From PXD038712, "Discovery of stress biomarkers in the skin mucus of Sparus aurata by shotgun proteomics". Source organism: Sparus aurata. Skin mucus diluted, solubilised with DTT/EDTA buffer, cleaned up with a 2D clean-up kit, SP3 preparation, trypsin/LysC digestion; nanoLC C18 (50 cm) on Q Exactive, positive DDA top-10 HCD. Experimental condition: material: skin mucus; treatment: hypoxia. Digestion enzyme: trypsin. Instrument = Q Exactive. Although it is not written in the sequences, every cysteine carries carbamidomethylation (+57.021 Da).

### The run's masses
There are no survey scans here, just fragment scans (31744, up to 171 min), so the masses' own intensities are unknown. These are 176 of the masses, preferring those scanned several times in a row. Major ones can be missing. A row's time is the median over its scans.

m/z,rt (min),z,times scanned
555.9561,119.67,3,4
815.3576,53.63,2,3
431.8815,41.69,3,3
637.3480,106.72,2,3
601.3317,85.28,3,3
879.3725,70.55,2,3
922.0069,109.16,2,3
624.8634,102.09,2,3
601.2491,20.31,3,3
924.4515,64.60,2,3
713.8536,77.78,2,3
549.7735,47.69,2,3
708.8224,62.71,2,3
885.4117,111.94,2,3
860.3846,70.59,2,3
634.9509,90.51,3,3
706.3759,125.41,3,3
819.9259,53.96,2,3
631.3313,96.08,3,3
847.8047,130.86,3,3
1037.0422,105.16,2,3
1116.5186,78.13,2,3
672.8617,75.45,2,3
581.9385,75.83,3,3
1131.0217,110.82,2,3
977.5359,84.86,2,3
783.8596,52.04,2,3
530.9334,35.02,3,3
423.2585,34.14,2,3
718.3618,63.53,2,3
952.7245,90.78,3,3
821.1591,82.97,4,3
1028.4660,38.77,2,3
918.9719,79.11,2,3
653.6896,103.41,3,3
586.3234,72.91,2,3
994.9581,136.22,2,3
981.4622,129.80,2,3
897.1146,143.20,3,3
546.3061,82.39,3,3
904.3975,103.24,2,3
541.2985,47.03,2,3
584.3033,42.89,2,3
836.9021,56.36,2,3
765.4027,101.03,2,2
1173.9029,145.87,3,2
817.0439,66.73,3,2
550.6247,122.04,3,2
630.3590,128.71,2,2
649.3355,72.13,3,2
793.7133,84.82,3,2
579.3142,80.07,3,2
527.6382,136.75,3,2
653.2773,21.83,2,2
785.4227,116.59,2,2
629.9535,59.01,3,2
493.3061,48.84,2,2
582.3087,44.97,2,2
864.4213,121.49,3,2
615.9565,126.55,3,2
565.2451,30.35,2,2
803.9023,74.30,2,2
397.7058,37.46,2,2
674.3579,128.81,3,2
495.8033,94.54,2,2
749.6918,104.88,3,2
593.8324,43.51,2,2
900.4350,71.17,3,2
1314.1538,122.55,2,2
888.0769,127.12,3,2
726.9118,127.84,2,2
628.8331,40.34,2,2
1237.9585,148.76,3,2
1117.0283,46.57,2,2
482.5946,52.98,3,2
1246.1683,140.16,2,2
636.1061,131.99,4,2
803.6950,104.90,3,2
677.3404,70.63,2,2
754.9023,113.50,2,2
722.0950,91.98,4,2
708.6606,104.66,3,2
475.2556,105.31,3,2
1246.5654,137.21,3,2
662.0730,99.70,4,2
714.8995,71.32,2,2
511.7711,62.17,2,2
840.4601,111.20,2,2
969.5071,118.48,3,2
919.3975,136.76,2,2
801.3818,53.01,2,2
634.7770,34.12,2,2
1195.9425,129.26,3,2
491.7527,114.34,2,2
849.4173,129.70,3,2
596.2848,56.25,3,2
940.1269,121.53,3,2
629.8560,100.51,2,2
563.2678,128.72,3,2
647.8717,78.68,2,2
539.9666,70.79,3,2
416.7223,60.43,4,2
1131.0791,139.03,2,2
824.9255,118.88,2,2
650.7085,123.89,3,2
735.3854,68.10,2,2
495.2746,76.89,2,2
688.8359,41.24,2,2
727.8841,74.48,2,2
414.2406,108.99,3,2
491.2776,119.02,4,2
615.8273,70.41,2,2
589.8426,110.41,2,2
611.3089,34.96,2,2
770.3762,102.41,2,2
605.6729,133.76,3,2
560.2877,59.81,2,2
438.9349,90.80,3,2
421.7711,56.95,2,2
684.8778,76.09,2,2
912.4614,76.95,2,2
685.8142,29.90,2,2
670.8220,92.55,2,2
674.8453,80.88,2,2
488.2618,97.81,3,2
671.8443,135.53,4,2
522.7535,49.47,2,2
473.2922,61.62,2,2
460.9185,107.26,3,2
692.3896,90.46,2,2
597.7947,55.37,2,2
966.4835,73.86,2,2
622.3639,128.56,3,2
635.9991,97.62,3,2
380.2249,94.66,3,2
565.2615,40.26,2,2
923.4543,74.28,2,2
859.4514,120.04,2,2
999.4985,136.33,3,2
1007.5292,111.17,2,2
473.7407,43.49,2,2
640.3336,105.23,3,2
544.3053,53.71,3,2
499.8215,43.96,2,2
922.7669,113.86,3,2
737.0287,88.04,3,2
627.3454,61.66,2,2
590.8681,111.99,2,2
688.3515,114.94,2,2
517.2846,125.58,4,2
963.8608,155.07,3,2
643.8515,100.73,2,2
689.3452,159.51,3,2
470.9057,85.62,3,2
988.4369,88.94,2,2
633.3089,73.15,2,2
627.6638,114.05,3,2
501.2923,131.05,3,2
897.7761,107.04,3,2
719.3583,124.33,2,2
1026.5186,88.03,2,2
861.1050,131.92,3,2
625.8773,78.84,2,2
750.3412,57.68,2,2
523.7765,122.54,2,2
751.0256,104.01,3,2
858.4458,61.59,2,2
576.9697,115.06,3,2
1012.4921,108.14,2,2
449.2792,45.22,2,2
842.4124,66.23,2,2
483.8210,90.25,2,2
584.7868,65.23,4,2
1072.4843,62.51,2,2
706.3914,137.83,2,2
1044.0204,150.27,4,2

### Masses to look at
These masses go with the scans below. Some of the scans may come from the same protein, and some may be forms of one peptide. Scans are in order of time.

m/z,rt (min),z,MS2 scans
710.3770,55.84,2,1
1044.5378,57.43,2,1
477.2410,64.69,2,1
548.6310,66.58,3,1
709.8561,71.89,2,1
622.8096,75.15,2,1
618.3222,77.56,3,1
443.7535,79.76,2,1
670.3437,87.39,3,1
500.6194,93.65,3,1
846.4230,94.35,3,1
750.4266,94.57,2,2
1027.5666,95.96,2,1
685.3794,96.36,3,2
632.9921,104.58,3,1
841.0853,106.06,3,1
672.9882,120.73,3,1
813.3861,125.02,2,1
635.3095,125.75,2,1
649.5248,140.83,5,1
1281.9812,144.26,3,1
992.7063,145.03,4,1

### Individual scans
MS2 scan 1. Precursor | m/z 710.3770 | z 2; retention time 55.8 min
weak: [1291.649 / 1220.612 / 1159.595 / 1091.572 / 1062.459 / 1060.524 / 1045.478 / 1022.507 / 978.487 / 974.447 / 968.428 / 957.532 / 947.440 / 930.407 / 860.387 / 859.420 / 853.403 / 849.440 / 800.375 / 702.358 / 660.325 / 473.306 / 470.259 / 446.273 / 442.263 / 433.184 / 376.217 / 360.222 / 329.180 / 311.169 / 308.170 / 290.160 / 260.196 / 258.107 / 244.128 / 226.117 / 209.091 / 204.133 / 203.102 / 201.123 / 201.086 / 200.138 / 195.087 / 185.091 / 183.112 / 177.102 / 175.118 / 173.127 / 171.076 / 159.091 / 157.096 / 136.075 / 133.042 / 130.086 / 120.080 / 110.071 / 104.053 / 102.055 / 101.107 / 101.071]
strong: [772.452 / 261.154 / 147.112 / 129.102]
Plausible peptides:
#1 KAELENDFIVNK (0.99)
Source protein: Keratin, type II cytoskeletal 8 (LOC115577207, A0A671WU88) (or a close relative)
Fragment matches: 101.107 a1, 102.055 immonium E, 120.080 immonium F, 129.102 y1-H2O, 130.086 y1-NH3, 147.112 y1, 183.112 b2-NH3, 200.138 b2, 201.086 internal AE, 244.128 y2-NH3, 261.154 y2, 311.169 b3-H2O, 329.180 b3, 360.222 y3, 442.263 b4, 473.306 y4, 800.375 b7, 849.440 y7, 930.407 b8-NH3, 947.440 b8, 978.487 y8, 1060.524 b9, 1091.572 y9, 1159.595 b10, 1220.612 y10, 1291.649 y11
Probable second peptide in the scan: TSSTADAQPAWMR, charge 2, m/z 711.33; its peaks: 175.118 y1, 660.325 y5, 859.420 y7, 974.447 y8, 1045.478 y9

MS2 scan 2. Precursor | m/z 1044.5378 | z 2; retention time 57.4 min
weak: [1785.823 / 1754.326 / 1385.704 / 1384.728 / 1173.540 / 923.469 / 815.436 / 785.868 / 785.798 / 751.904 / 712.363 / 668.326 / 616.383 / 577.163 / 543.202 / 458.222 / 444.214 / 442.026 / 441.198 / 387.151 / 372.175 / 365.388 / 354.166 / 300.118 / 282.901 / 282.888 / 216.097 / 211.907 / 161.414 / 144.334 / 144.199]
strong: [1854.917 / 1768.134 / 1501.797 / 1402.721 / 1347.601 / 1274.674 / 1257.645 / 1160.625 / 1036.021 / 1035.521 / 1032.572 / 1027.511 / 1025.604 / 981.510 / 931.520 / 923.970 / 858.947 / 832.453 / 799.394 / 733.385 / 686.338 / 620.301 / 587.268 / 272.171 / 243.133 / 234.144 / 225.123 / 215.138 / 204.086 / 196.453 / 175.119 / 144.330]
Plausible peptides:
#1 ELESQVQNQTVVLRDDSK (0.90)
Source protein: Keratin, type II cytoskeletal 8 (LOC115577207, A0A671WU88) (or a close relative)
Fragment matches: 215.138 a2, 216.097 internal SQ, 225.123 b2-H2O, 234.144 y2, 243.133 b2, 354.166 b3-H2O, 372.175 b3, 441.198 b4-H2O, 458.222 internal LESQ, 587.268 b5, 620.301 y5, 668.326 b6-H2O, 686.338 b6, 733.385 y6, 815.436 y14^2, 832.453 y7, 858.947 y15^2, 923.469 y16^2, 923.970 y16^2 13C, 931.520 y8, 1032.572 y9, 1035.521 parent-H2O^2, 1036.021 parent-NH3^2, 1160.625 y10, 1257.645 y11-NH3, 1274.674 y11, 1384.728 y12-H2O, 1385.704 y12-NH3, 1402.721 y12, 1501.797 y13, 1854.917 b16

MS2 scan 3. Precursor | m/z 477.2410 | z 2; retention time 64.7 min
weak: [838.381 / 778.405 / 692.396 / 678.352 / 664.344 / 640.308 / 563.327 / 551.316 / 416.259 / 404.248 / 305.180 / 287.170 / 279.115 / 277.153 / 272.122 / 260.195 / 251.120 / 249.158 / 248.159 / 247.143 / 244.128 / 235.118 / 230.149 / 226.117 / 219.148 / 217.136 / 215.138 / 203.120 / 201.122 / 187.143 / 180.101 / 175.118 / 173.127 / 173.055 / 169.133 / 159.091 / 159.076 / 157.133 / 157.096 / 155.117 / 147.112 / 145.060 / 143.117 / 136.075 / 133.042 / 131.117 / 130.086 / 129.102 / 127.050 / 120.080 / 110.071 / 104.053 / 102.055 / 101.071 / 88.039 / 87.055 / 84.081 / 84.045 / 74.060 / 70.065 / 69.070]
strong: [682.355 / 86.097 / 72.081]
Plausible peptides:
#1 DGVMFVGTK (0.99)
Source protein: Alpha-synuclein-like (LOC115593266, A0A671VE22)
Fragment matches: 72.081 immonium V, 74.060 immonium T, 84.081 immonium K-NH3, 88.039 a1, 104.053 immonium M, 120.080 immonium F, 129.102 y1-H2O, 130.086 y1-NH3, 145.060 a2, 147.112 y1, 157.096 internal GV, 159.076 internal GT, 173.055 b2, 219.148 internal FV-CO, 230.149 y2-H2O, 244.128 a3, 247.143 internal FV, 248.159 y2, 251.120 internal MF-CO, 272.122 b3, 279.115 internal MF, 287.170 y3-H2O, 305.180 y3, 404.248 y4, 551.316 y5, 664.344 y6-H2O, 682.355 y6

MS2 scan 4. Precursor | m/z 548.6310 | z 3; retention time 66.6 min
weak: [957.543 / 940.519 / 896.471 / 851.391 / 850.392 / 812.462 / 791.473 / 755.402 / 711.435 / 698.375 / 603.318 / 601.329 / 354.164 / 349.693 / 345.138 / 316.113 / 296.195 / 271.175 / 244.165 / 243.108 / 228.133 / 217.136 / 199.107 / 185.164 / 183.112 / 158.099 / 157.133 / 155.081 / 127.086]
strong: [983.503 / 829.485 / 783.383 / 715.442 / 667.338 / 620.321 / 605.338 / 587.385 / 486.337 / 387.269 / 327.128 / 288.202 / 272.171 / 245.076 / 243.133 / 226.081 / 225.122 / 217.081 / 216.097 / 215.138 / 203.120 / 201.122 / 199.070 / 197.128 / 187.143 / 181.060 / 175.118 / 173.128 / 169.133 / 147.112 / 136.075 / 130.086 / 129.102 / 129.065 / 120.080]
Plausible peptides:
#1 ELESQVQNQTVVLR with an M+1 precursor (0.99)
Source protein: Keratin, type II cytoskeletal 8 (LOC115577207, A0A671WU88) (or a close relative)
Fragment matches: 175.118 y1, 215.138 a2, 225.122 b2-H2O, 243.133 b2, 271.175 y2-NH3, 288.202 y2, 327.128 internal ESQ-H2O, 345.138 internal ESQ, 354.164 b3-H2O, 387.269 y3, 486.337 y4, 587.385 y5, 715.442 y6, 812.462 y7-NH3, 829.485 y7, 940.519 y8-NH3, 957.543 y8

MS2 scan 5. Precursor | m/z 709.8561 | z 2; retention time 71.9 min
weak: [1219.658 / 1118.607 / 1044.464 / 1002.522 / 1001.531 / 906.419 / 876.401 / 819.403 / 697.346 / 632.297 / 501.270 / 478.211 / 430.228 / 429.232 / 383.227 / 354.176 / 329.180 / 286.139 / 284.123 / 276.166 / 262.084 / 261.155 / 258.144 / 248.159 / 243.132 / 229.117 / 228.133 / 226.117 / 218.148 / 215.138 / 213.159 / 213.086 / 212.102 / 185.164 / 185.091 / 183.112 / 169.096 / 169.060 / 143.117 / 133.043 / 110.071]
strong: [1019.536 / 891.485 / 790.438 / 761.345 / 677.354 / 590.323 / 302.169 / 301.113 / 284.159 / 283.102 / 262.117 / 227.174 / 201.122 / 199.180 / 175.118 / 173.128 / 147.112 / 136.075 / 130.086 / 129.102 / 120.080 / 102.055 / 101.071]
Plausible peptides:
#1 EGNVSIEVIDDTK (0.99)
Source protein: Pseudouridylate synthase 7 homolog (PUS7, A0A671YT09)
Fragment matches: 102.055 a1, 129.102 y1-H2O, 130.086 y1-NH3, 147.112 y1, 169.060 b2-H2O, 248.159 y2, 283.102 b3-H2O, 301.113 b3, 429.232 internal VSIE, 478.211 y4, 819.403 y7
Probable second peptide in the scan: SITVQTISGTGSLR, charge 2, m/z 710.39; its peaks: 175.118 y1, 201.122 b2, 302.169 b3, 590.323 y6, 677.354 y7, 790.438 y8, 891.485 y9, 1019.536 y10, 1118.607 y11, 1219.658 y12

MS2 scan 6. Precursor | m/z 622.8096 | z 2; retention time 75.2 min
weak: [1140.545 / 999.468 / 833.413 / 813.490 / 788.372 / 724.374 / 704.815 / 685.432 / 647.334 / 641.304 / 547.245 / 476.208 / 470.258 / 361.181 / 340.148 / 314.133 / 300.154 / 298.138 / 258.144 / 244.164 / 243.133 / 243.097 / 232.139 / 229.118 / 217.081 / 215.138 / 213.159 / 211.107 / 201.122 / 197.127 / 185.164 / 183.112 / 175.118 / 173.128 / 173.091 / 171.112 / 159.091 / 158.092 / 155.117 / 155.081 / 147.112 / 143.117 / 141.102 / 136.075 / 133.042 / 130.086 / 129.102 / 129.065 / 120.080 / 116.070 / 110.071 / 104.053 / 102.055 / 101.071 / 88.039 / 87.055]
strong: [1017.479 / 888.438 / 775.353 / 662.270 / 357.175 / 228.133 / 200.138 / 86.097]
Plausible peptides:
#1 NIELLDADEGR (0.99)
Source protein: Hexokinase-2 (hk2, A0A671Y8X4)
Fragment matches: 86.097 immonium L/I, 87.055 a1, 88.039 immonium D, 102.055 immonium E, 158.092 y1-NH3, 175.118 y1, 200.138 a2, 201.122 internal LD-CO, 211.107 b2-NH3, 215.138 internal IE-CO, 228.133 b2, 229.118 internal LD, 232.139 y2, 243.133 internal IE, 300.154 internal LDA, 340.148 b3-NH3, 357.175 b3, 361.181 y3, 470.258 b4, 476.208 y4, 547.245 y5, 662.270 y6, 775.353 y7, 888.438 y8, 999.468 y9-H2O, 1017.479 y9

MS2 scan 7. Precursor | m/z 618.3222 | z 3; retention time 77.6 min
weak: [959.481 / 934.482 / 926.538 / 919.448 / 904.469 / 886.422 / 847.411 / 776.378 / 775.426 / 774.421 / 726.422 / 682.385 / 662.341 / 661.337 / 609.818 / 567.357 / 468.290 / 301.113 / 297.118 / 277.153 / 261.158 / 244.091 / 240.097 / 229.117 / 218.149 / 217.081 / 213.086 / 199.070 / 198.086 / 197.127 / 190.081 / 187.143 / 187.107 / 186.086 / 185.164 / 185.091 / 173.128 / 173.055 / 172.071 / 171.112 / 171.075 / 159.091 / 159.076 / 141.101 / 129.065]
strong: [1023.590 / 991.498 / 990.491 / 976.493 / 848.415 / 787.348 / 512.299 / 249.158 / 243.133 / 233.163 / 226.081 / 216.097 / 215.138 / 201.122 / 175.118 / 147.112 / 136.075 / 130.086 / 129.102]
Plausible peptides:
#1 DGQQSVTNPSLTHLISR (0.90)
Source protein: Lin-9 DREAM MuvB core complex component (LIN9, A0A671XDQ9)
Fragment matches: 173.055 b2, 175.118 y1, 301.113 b3, 512.299 y9^2, 726.422 y6, 926.538 y8, 1023.590 y9

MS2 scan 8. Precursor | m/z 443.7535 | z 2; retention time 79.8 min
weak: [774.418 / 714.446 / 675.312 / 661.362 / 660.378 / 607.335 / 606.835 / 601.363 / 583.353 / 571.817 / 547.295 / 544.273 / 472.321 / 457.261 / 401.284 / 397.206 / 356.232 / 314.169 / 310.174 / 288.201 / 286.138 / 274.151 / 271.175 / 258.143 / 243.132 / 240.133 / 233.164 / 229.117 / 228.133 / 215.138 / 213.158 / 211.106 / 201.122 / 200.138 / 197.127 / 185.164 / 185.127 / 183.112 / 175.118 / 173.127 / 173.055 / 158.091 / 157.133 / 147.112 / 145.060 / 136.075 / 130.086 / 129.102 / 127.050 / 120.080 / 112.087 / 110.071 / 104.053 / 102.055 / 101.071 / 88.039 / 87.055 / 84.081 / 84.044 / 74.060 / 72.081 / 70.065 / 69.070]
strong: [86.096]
Plausible peptides:
#1 GDLEALIR (0.99)
Source protein: Keratin, type II cytoskeletal 8 (LOC115577207, A0A671WU88) (or a close relative)
Fragment matches: 84.044 immonium E-H2O, 86.096 immonium L/I, 88.039 immonium D, 102.055 immonium E, 112.087 immonium R-NH3, 145.060 a2, 157.133 internal AL-CO, 158.091 y1-NH3, 173.055 b2, 175.118 y1, 185.127 internal AL, 201.122 internal DL-CO, 215.138 internal LE-CO, 229.117 internal DL, 243.132 internal LE, 258.143 a3, 271.175 y2-NH3, 286.138 b3, 288.201 y2, 314.169 internal LEA, 401.284 y3, 472.321 y4, 583.353 y5-H2O, 601.363 y5, 714.446 y6

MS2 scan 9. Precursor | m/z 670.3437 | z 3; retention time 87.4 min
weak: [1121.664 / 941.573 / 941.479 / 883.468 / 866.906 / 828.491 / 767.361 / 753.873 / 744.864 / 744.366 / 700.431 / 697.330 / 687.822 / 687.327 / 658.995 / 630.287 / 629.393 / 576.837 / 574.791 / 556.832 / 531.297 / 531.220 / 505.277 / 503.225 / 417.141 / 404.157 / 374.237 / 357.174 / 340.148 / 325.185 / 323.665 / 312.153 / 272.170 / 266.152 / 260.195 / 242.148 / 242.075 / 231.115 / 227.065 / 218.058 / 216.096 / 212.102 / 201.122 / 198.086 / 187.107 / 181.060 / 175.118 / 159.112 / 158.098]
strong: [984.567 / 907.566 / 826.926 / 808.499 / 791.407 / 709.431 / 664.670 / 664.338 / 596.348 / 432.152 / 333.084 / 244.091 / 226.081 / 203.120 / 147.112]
Plausible peptides:
#1 QDLAGQIRDHQELMNLK (0.90)
Source protein: Keratin, type II cytoskeletal 8 (LOC115577207, A0A671WU88) (or a close relative)
Fragment matches: 147.112 y1, 216.096 a2, 226.081 b2-H2O, 227.065 b2-NH3, 242.148 internal LAG, 244.091 b2, 260.195 y2, 340.148 b3-NH3, 357.174 b3, 374.237 y3, 505.277 y4, 664.338 parent-H2O^3, 664.670 parent-NH3^3, 687.327 b12-H2O^2, 687.822 b12-NH3^2, 744.366 b13-NH3^2, 744.864 b13-NH3^2 13C, 791.407 y13^2, 826.926 y14^2, 866.906 b15-NH3^2, 883.468 y15^2

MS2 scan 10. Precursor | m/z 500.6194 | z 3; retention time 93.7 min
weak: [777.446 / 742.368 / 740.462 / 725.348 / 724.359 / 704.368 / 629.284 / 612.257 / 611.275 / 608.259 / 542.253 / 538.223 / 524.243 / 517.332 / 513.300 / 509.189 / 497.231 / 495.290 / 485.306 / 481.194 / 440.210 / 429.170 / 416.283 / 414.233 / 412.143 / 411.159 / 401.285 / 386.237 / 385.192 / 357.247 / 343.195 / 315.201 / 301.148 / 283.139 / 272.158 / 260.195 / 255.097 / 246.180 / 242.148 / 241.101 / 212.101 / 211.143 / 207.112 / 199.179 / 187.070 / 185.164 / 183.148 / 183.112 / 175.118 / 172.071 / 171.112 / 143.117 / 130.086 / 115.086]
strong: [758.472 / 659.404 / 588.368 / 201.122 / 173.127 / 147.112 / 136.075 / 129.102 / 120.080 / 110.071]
Plausible peptides:
#1 TVEGAGNIVAATGLVK (0.99)
Source protein: Alpha-synuclein-like (LOC115593266, A0A671VE22)
Fragment matches: 129.102 y1-H2O, 130.086 y1-NH3, 143.117 internal VA-CO, 147.112 y1, 171.112 internal VA, 172.071 internal GN, 173.127 a2, 183.112 b2-H2O, 187.070 internal EG, 201.122 b2, 242.148 internal VAA, 246.180 y2, 272.158 internal TGL, 301.148 internal AATG, 343.195 internal VAAT, 416.283 y4, 440.210 b5-H2O, 497.231 b6-H2O, 513.300 y11-NH3^2, 517.332 y5, 588.368 y6, 611.275 b7-H2O, 612.257 b7-NH3, 629.284 b7, 659.404 y7, 724.359 b8-H2O, 725.348 b8-NH3, 740.462 y8-H2O, 742.368 b8, 758.472 y8

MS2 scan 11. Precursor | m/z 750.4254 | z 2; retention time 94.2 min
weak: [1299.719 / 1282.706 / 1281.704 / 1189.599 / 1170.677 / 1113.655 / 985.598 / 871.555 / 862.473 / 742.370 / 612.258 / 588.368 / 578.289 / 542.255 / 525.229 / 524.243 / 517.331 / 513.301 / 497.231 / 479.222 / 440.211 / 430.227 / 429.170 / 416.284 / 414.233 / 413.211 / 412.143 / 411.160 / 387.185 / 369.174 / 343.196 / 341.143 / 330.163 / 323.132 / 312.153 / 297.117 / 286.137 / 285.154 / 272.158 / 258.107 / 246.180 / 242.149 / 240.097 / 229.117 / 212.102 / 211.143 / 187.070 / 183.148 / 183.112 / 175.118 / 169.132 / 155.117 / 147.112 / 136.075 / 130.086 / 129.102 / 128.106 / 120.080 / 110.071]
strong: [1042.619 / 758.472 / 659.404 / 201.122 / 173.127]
The same neutral mass as scan 10, in a different charge state. Recurring here: that scan's b8, y1, y2, y4, y5, y6, y7 and y8.
Plausible peptides:
#1 TVEGAGNIVAATGLVK (0.99)
Source protein: Alpha-synuclein-like (LOC115593266, A0A671VE22)
Fragment matches: 129.102 y1-H2O, 130.086 y1-NH3, 147.112 y1, 173.127 a2, 183.112 b2-H2O, 187.070 internal EG, 201.122 b2, 229.117 internal VE, 240.097 internal EGA-H2O, 242.149 internal VAA, 246.180 y2, 258.107 internal EGA, 272.158 internal TGL, 285.154 internal GNI, 286.137 internal VEG, 312.153 b3-H2O, 330.163 b3, 343.196 internal VAAT, 369.174 b4-H2O, 387.185 b4, 416.284 y4, 440.211 b5-H2O, 497.231 b6-H2O, 513.301 y11-NH3^2, 517.331 y5, 588.368 y6, 612.258 b7-NH3, 659.404 y7, 742.370 b8, 758.472 y8, 871.555 y9, 985.598 y10, 1042.619 y11, 1113.655 y12, 1170.677 y13, 1281.704 y14-H2O, 1282.706 y14-H2O 13C, 1299.719 y14

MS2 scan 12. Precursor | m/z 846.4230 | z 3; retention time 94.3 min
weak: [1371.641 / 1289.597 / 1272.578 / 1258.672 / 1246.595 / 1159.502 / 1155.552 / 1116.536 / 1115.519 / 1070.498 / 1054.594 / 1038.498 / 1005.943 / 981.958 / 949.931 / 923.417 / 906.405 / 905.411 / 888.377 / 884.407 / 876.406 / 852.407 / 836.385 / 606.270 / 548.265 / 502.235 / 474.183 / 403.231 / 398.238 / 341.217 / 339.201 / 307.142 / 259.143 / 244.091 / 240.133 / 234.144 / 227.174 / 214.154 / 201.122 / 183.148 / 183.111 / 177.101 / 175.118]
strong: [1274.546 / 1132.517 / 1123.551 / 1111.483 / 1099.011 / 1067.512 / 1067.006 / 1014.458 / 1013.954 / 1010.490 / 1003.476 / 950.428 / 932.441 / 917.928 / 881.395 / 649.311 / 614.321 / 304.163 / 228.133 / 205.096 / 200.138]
Plausible peptides:
#1 NIIGLQMGTNAGASQAGM[Oxidation]TGYGRPR (0.55)
#2 NIIGLQM[Oxidation]GTNAGASQAGMTGYGRPR (0.35)
Positional isomers that this scan does not fully resolve.
Source protein: Transgelin (TAGLN, A0A671X4V3)
Fragment matches, assuming the first: 175.118 y1, 200.138 a2, 228.133 b2, 341.217 b3, 398.238 b4, 852.407 y18-CH4SO^2, 884.407 y18^2, 917.928 y19-CH4SO^2, 949.931 y19^2, 950.428 y19^2 13C, 981.958 y20-CH4SO^2, 1010.490 y9, 1013.954 y20^2, 1014.458 y20^2 13C, 1038.498 y21-CH4SO^2, 1067.006 y22-CH4SO^2, 1067.512 y22-CH4SO^2 13C, 1070.498 y21^2, 1099.011 y22^2, 1123.551 y23-CH4SO^2, 1155.552 y23^2

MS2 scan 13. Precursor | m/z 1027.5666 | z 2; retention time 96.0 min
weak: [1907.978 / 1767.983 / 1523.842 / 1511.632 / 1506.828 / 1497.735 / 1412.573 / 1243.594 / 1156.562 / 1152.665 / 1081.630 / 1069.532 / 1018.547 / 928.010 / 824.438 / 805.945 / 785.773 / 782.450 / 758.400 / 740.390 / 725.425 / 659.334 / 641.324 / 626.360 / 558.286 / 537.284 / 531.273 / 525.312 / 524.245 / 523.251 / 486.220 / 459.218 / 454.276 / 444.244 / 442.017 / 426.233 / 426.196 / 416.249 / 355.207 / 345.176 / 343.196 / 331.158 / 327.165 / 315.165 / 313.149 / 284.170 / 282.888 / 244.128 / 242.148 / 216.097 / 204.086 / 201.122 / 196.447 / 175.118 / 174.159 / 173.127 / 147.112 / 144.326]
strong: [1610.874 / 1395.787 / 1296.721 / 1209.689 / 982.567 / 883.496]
Plausible peptides:
#1 TVSGVSQVSGAVVTGVTAVAHK (0.99)
Source protein: Alpha-synuclein-like (LOC115593266, A0A671VE22)
Fragment matches: 147.112 y1, 173.127 a2, 201.122 b2, 216.097 internal SQ, 242.148 internal AVA, 244.128 internal VSG, 284.170 y2, 315.165 internal VSQ, 327.165 b4-H2O, 331.158 internal SGVS, 343.196 internal VSGV, 345.176 b4, 355.207 y3, 416.249 a5, 426.233 b5-H2O, 444.244 b5, 454.276 y4, 525.312 y5, 531.273 b6, 626.360 y6, 641.324 b7-H2O, 659.334 b7, 725.425 y7, 740.390 b8-H2O, 758.400 b8, 782.450 y8, 805.945 y17^2, 883.496 y9, 982.567 y10, 1018.547 parent-H2O^2, 1081.630 y11, 1152.665 y12, 1209.689 y13, 1296.721 y14, 1395.787 y15, 1506.828 y16-NH3, 1523.842 y16, 1610.874 y17

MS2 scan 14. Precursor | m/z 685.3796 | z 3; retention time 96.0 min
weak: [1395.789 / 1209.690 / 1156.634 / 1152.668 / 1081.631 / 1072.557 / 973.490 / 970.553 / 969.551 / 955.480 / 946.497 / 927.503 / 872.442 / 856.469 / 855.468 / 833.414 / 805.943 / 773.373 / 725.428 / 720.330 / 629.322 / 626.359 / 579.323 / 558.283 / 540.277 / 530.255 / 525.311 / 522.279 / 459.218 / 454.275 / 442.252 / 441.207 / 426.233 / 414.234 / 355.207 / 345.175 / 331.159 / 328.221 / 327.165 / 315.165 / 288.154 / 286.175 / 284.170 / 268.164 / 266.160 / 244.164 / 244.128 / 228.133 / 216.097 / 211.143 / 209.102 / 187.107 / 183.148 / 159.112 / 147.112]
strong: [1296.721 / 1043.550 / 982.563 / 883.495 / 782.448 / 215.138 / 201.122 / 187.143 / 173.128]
Same neutral mass as scan 13, in a different charge state and at about the same time. The peaks in common include that scan's y9, y10, y11, y12, y13, y14, y15 and y17^2.
Plausible peptides:
#1 TVSGVSQVSGAVVTGVTAVAHK (0.99)
Source protein: Alpha-synuclein-like (LOC115593266, A0A671VE22)
Fragment matches: 147.112 y1, 159.112 internal VS-CO, 173.128 a2, 187.107 internal VS, 201.122 b2, 209.102 internal AH, 216.097 internal SQ, 228.133 internal QV, 244.128 internal VSG, 266.160 y2-H2O, 284.170 y2, 288.154 b3, 315.165 internal VSQ, 327.165 b4-H2O, 331.159 internal SGVS, 345.175 b4, 355.207 y3, 414.234 internal VSQV, 426.233 b5-H2O, 442.252 y9^2, 454.275 y4, 525.311 y5, 626.359 y6, 725.428 y7, 782.448 y8, 805.943 y17^2, 883.495 y9, 927.503 y20^2, 955.480 b11-H2O, 973.490 b11, 982.563 y10, 1072.557 b12, 1081.631 y11, 1152.668 y12, 1209.690 y13, 1296.721 y14, 1395.789 y15

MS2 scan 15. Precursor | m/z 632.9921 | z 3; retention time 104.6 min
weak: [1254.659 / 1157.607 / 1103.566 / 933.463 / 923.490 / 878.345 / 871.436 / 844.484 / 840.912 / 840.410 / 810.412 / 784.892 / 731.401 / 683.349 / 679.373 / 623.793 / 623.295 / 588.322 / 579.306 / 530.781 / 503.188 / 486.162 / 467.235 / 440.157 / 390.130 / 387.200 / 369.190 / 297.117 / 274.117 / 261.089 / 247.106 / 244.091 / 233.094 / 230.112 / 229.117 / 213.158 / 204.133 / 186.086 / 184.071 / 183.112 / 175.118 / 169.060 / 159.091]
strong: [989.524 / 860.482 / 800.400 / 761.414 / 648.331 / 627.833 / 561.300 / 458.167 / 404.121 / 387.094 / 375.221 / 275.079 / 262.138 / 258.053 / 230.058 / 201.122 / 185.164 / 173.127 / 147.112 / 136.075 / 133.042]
Plausible peptides: unassigned

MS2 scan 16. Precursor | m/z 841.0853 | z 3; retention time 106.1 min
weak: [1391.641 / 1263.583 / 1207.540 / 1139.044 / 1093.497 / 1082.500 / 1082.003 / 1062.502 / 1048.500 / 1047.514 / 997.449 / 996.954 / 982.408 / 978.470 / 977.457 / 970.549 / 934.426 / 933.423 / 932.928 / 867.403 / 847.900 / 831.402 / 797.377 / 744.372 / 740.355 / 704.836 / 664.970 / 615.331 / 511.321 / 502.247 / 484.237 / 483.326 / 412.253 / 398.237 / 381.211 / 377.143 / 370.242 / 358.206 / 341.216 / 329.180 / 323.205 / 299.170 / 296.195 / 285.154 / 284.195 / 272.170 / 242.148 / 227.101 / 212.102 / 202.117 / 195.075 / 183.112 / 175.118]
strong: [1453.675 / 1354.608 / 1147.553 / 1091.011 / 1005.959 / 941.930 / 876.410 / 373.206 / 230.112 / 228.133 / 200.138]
Plausible peptides:
#1 NIIGLQMGTNAGASQAGMTGYGRPR (0.99)
Source protein: Transgelin (TAGLN, A0A671X4V3)
Fragment matches: 175.118 y1, 200.138 a2, 228.133 b2, 242.148 internal LQ, 272.170 y2, 284.195 internal IIG, 299.170 internal GLQ, 323.205 b3-H2O, 341.216 b3, 370.242 a4, 381.211 b4-NH3, 398.237 b4, 412.253 internal IGLQ, 483.326 a5, 511.321 b5, 704.836 y14^2, 740.355 y15^2, 797.377 y16^2, 847.900 y17^2, 867.403 y18-H2O^2, 876.410 y18^2, 932.928 y19-H2O^2, 933.423 y19-NH3^2, 941.930 y19^2, 977.457 y9-NH3, 996.954 y20-H2O^2, 997.449 y20-NH3^2, 1005.959 y20^2, 1047.514 y10-H2O, 1048.500 y10-NH3, 1062.502 y21^2, 1082.003 y22-H2O^2, 1082.500 y22-NH3^2, 1091.011 y22^2, 1139.044 y23-NH3^2, 1147.553 y23^2, 1263.583 y12-NH3, 1391.641 y14-NH3

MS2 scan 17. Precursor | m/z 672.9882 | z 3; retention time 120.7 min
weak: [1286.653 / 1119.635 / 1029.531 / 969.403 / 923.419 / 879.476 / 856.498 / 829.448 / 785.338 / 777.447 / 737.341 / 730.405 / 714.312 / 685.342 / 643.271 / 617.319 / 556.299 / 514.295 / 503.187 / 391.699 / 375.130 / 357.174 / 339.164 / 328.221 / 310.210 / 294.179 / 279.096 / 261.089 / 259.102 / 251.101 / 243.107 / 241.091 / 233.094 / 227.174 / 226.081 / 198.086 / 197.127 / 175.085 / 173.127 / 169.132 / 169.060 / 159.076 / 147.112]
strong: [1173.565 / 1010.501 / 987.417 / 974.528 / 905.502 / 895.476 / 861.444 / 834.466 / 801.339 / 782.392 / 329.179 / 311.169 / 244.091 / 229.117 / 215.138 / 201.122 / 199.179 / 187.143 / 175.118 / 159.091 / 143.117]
Plausible peptides:
#1 VEMENQIYDIPEHLMR (0.99)
Source protein: Hexokinase-2 (hk2, A0A671Y8X4)
Fragment matches: 175.118 y1, 201.122 a2, 229.117 b2, 375.130 internal MEN, 391.699 y6^2, 503.187 internal MENQ, 556.299 y4, 685.342 y5, 782.392 y6, 895.476 y7, 1010.501 y8, 1173.565 y9, 1286.653 y10

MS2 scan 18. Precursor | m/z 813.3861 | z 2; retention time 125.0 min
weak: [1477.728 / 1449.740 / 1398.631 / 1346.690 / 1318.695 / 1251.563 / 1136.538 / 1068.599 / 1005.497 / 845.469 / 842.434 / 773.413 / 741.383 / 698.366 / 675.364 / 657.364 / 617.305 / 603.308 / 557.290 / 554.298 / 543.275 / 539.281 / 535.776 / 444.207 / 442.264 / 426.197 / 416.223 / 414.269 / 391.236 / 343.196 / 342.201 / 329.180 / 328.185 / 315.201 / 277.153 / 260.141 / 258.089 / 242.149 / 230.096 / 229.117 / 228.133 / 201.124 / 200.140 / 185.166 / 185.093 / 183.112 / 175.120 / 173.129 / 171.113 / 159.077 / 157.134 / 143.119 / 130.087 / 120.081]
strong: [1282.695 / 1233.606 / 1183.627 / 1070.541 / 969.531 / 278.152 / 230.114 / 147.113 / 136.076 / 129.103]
Plausible peptides:
#1 NLFDMCGISEAQLK (0.99)
Source protein: WASP like actin nucleation promoting factor (WASL, A0A671Z227)
Fragment matches: 120.081 immonium F, 129.103 y1-H2O, 130.087 y1-NH3, 147.113 y1, 200.140 a2, 228.133 b2, 442.264 y4-NH3, 675.364 y6, 845.469 y8, 1005.497 y9, 1136.538 y10, 1251.563 y11, 1398.631 y12
Probable second peptide in the scan: TGAIVDVPVGEELLGR, charge 2, m/z 812.95; its peaks: 159.077 b2, 175.120 y1, 230.114 b3, 343.196 b4, 557.290 b6, 773.413 y7, 969.531 y9, 1068.599 y10, 1183.627 y11, 1282.695 y12

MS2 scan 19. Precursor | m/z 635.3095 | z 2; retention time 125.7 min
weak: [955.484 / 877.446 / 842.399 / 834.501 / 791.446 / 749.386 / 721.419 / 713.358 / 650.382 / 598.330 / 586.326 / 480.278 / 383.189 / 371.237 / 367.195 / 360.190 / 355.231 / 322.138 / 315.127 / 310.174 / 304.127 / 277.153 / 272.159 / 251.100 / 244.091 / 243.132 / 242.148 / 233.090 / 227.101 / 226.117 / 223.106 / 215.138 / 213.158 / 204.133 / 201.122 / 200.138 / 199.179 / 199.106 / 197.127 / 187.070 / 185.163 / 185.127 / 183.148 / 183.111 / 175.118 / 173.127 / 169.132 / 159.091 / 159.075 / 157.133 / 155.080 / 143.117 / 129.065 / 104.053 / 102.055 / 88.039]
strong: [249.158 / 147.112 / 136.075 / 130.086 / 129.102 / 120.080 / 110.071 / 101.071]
Plausible peptides:
#1 GADALEDFLYR (0.99)
Source protein: RNA helicase (LOC115577141, A0A671UZI2)
Fragment matches: 88.039 immonium D, 101.071 a2, 102.055 immonium E, 120.080 immonium F, 129.065 b2, 136.075 immonium Y, 175.118 y1, 244.091 b3, 315.127 b4, 598.330 y4, 713.358 y5, 842.399 y6, 955.484 y7
Probable second peptide in the scan: YSALIAGIIYGK, charge 2, m/z 634.87; its peaks: 147.112 y1, 204.133 y2, 251.100 b2, 322.138 b3, 367.195 y3, 480.278 y4, 650.382 y6, 721.419 y7, 834.501 y8

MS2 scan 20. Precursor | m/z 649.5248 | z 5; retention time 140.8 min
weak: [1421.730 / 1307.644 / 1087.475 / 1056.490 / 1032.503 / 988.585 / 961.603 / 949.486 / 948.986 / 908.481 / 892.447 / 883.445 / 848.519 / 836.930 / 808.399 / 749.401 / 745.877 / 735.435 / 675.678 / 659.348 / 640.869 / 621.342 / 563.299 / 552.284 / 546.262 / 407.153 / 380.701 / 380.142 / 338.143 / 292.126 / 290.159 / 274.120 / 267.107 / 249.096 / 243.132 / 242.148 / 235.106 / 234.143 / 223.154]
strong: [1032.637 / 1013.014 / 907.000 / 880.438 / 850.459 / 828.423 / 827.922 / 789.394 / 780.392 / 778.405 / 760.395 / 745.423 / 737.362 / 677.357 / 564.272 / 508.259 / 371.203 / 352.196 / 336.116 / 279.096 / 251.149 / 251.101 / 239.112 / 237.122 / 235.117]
Plausible peptides:
#1 HTLPDLTYDYGALEPHINAEIMQLHHSK (0.99)
Source protein: Superoxide dismutase (Mn-SOD, M9P0B0)
Fragment matches: 234.143 y2, 239.112 b2, 242.148 internal GAL, 292.126 internal YGA, 336.116 internal DYG, 352.196 b3, 371.203 y3, 380.142 internal TYD, 380.701 b7-H2O^2, 407.153 internal DYGA, 508.259 y4, 546.262 b5-H2O, 552.284 y14^3, 564.272 b5, 621.342 y5, 659.348 b6-H2O, 675.678 y18^3, 677.357 b6, 749.401 y6, 760.395 b7-H2O, 778.405 b7, 827.922 y14^2, 828.423 y14^2 13C, 880.438 y7, 883.445 y15-H2O^2, 892.447 y15^2, 948.986 y16^2, 949.486 y16^2 13C, 1013.014 y18^2, 1056.490 b9, 1307.644 y11

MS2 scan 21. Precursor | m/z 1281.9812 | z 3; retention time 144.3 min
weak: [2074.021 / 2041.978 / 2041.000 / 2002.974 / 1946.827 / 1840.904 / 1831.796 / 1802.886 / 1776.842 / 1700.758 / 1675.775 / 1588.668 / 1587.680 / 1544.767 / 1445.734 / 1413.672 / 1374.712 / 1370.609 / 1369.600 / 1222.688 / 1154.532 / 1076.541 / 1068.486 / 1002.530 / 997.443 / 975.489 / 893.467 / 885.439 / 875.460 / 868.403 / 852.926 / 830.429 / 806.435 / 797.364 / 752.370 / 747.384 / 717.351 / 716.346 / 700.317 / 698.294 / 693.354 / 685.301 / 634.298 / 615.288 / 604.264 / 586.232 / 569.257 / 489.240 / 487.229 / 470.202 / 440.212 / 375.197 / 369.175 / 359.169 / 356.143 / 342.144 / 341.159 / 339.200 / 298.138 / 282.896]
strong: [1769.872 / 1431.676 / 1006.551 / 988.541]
Plausible peptides:
#1 IVHLDDLSIPAEAAEEVAEAPQLPEETEVLTEEQK with an M+1 precursor (0.90)
Source protein: Pseudouridylate synthase 7 homolog (PUS7, A0A671YT09)
Fragment matches: 298.138 internal PAE, 339.200 internal PQL, 356.143 internal PEE, 369.175 internal PAEA, 440.212 internal PAEAA, 569.257 internal PAEAAE, 586.232 internal PEETE, 634.298 y5, 685.301 internal PEETEV, 693.354 b6, 716.346 y12^2, 747.384 y6, 806.435 b7, 875.460 b8-H2O, 885.439 y15^2, 893.467 b8, 975.489 y8, 988.541 b9-H2O, 1006.551 b9, 1076.541 y9, 1374.712 b13, 1413.672 y12-H2O, 1431.676 y12, 1544.767 y13, 1769.872 y15, 1840.904 y16, 2002.974 b19, 2041.000 y18, 2074.021 b20

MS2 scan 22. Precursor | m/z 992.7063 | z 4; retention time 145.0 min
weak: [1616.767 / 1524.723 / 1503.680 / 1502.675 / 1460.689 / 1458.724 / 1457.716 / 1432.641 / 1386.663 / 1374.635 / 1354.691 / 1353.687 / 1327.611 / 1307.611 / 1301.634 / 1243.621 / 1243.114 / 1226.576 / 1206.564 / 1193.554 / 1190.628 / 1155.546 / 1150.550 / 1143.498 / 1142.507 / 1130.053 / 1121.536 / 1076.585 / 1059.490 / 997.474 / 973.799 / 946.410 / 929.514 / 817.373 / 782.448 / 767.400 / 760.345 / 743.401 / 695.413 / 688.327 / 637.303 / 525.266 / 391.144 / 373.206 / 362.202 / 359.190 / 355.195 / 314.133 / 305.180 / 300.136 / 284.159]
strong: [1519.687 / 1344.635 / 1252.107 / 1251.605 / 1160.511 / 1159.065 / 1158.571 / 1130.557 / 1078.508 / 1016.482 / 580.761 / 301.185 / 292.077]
Plausible peptides:
#1 MCVNTEWGAFGDDGTLEDLRTDIDREIDAGSLNPGK (0.90)
Source protein: Hexokinase-2 (hk2, A0A671Y8X4)
Fragment matches: 284.159 y3-NH3, 292.077 b2, 301.185 y3, 391.144 b3, 743.401 y8, 973.799 y27^3, 997.474 y28^3, 1016.482 y29^3, 1078.508 y30^3, 1121.536 y31^3, 1243.114 y23^2, 1243.621 y23^2 13C, 1386.663 y26^2
Probable second peptide in the scan: QTHVTSLYDDIALPDTFLEEYYSQK, charge 3, m/z 992.81; its peaks: 362.202 y3, 525.266 y4, 688.327 y5, 767.400 b7, 817.373 y6, 946.410 y7, 1059.490 y8, 1160.511 b10, 1206.564 y9, 1307.611 y10, 1344.635 b12, 1457.716 b13, 1519.687 y12

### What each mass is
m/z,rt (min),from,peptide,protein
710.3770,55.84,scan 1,KAELENDFIVNK,"Keratin, type II cytoskeletal 8 (A0A671WU88) (or a close relative)"
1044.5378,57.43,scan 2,ELESQVQNQTVVLRDDSK,"Keratin, type II cytoskeletal 8 (A0A671WU88) (or a close relative)"
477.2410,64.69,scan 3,DGVMFVGTK,Alpha-synuclein-like (A0A671VE22)
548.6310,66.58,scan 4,ELESQVQNQTVVLR with an M+1 precursor,"Keratin, type II cytoskeletal 8 (A0A671WU88) (or a close relative)"
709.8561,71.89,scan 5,EGNVSIEVIDDTK,PUS7
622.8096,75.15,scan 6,NIELLDADEGR,hk2
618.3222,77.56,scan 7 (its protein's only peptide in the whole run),DGQQSVTNPSLTHLISR,LIN9 (rests on one peptide)
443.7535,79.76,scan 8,GDLEALIR,"Keratin, type II cytoskeletal 8 (A0A671WU88) (or a close relative)"
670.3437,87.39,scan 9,QDLAGQIRDHQELMNLK,"Keratin, type II cytoskeletal 8 (A0A671WU88) (or a close relative)"
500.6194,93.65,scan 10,TVEGAGNIVAATGLVK,Alpha-synuclein-like (A0A671VE22)
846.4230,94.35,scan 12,NIIGLQMGTNAGASQAGM[Oxidation]TGYGRPR (site uncertain),TAGLN
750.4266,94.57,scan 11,TVEGAGNIVAATGLVK,Alpha-synuclein-like (A0A671VE22)
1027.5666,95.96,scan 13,TVSGVSQVSGAVVTGVTAVAHK,Alpha-synuclein-like (A0A671VE22)
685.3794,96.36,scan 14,TVSGVSQVSGAVVTGVTAVAHK,Alpha-synuclein-like (A0A671VE22)
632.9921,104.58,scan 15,unlabelled,-
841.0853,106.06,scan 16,NIIGLQMGTNAGASQAGMTGYGRPR,TAGLN
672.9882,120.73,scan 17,VEMENQIYDIPEHLMR,hk2
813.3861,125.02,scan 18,NLFDMCGISEAQLK,WASL
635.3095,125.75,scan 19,GADALEDFLYR,RNA helicase (A0A671UZI2)
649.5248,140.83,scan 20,HTLPDLTYDYGALEPHINAEIMQLHHSK,Mn-SOD
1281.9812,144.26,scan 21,IVHLDDLSIPAEAAEEVAEAPQLPEETEVLTEEQK with an M+1 precursor,PUS7
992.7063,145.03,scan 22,MCVNTEWGAFGDDGTLEDLRTDIDREIDAGSLNPGK,hk2

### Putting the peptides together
- Scans 1, 2, 4, 8 and 9: 5 peptides of Keratin, type II cytoskeletal 8 (LOC115577207, A0A671WU88). These scans cover residues 132-143, 180-197, 265-272 and 311-327 of its 434 residues.
- Scans 3, 10, 11, 13 and 14: 3 peptides of Alpha-synuclein-like (LOC115593266, A0A671VE22). These scans cover residues 35-43 and 55-92 of its 127 residues.
- Scans 5 and 21: 2 peptides of Pseudouridylate synthase 7 homolog (PUS7, A0A671YT09). These scans cover residues 104-138 and 151-163 of its 629 residues.
- Scans 6, 17 and 22: 3 peptides of Hexokinase-2 (hk2, A0A671Y8X4). These scans cover residues 105-120 and 244-290 of its 920 residues.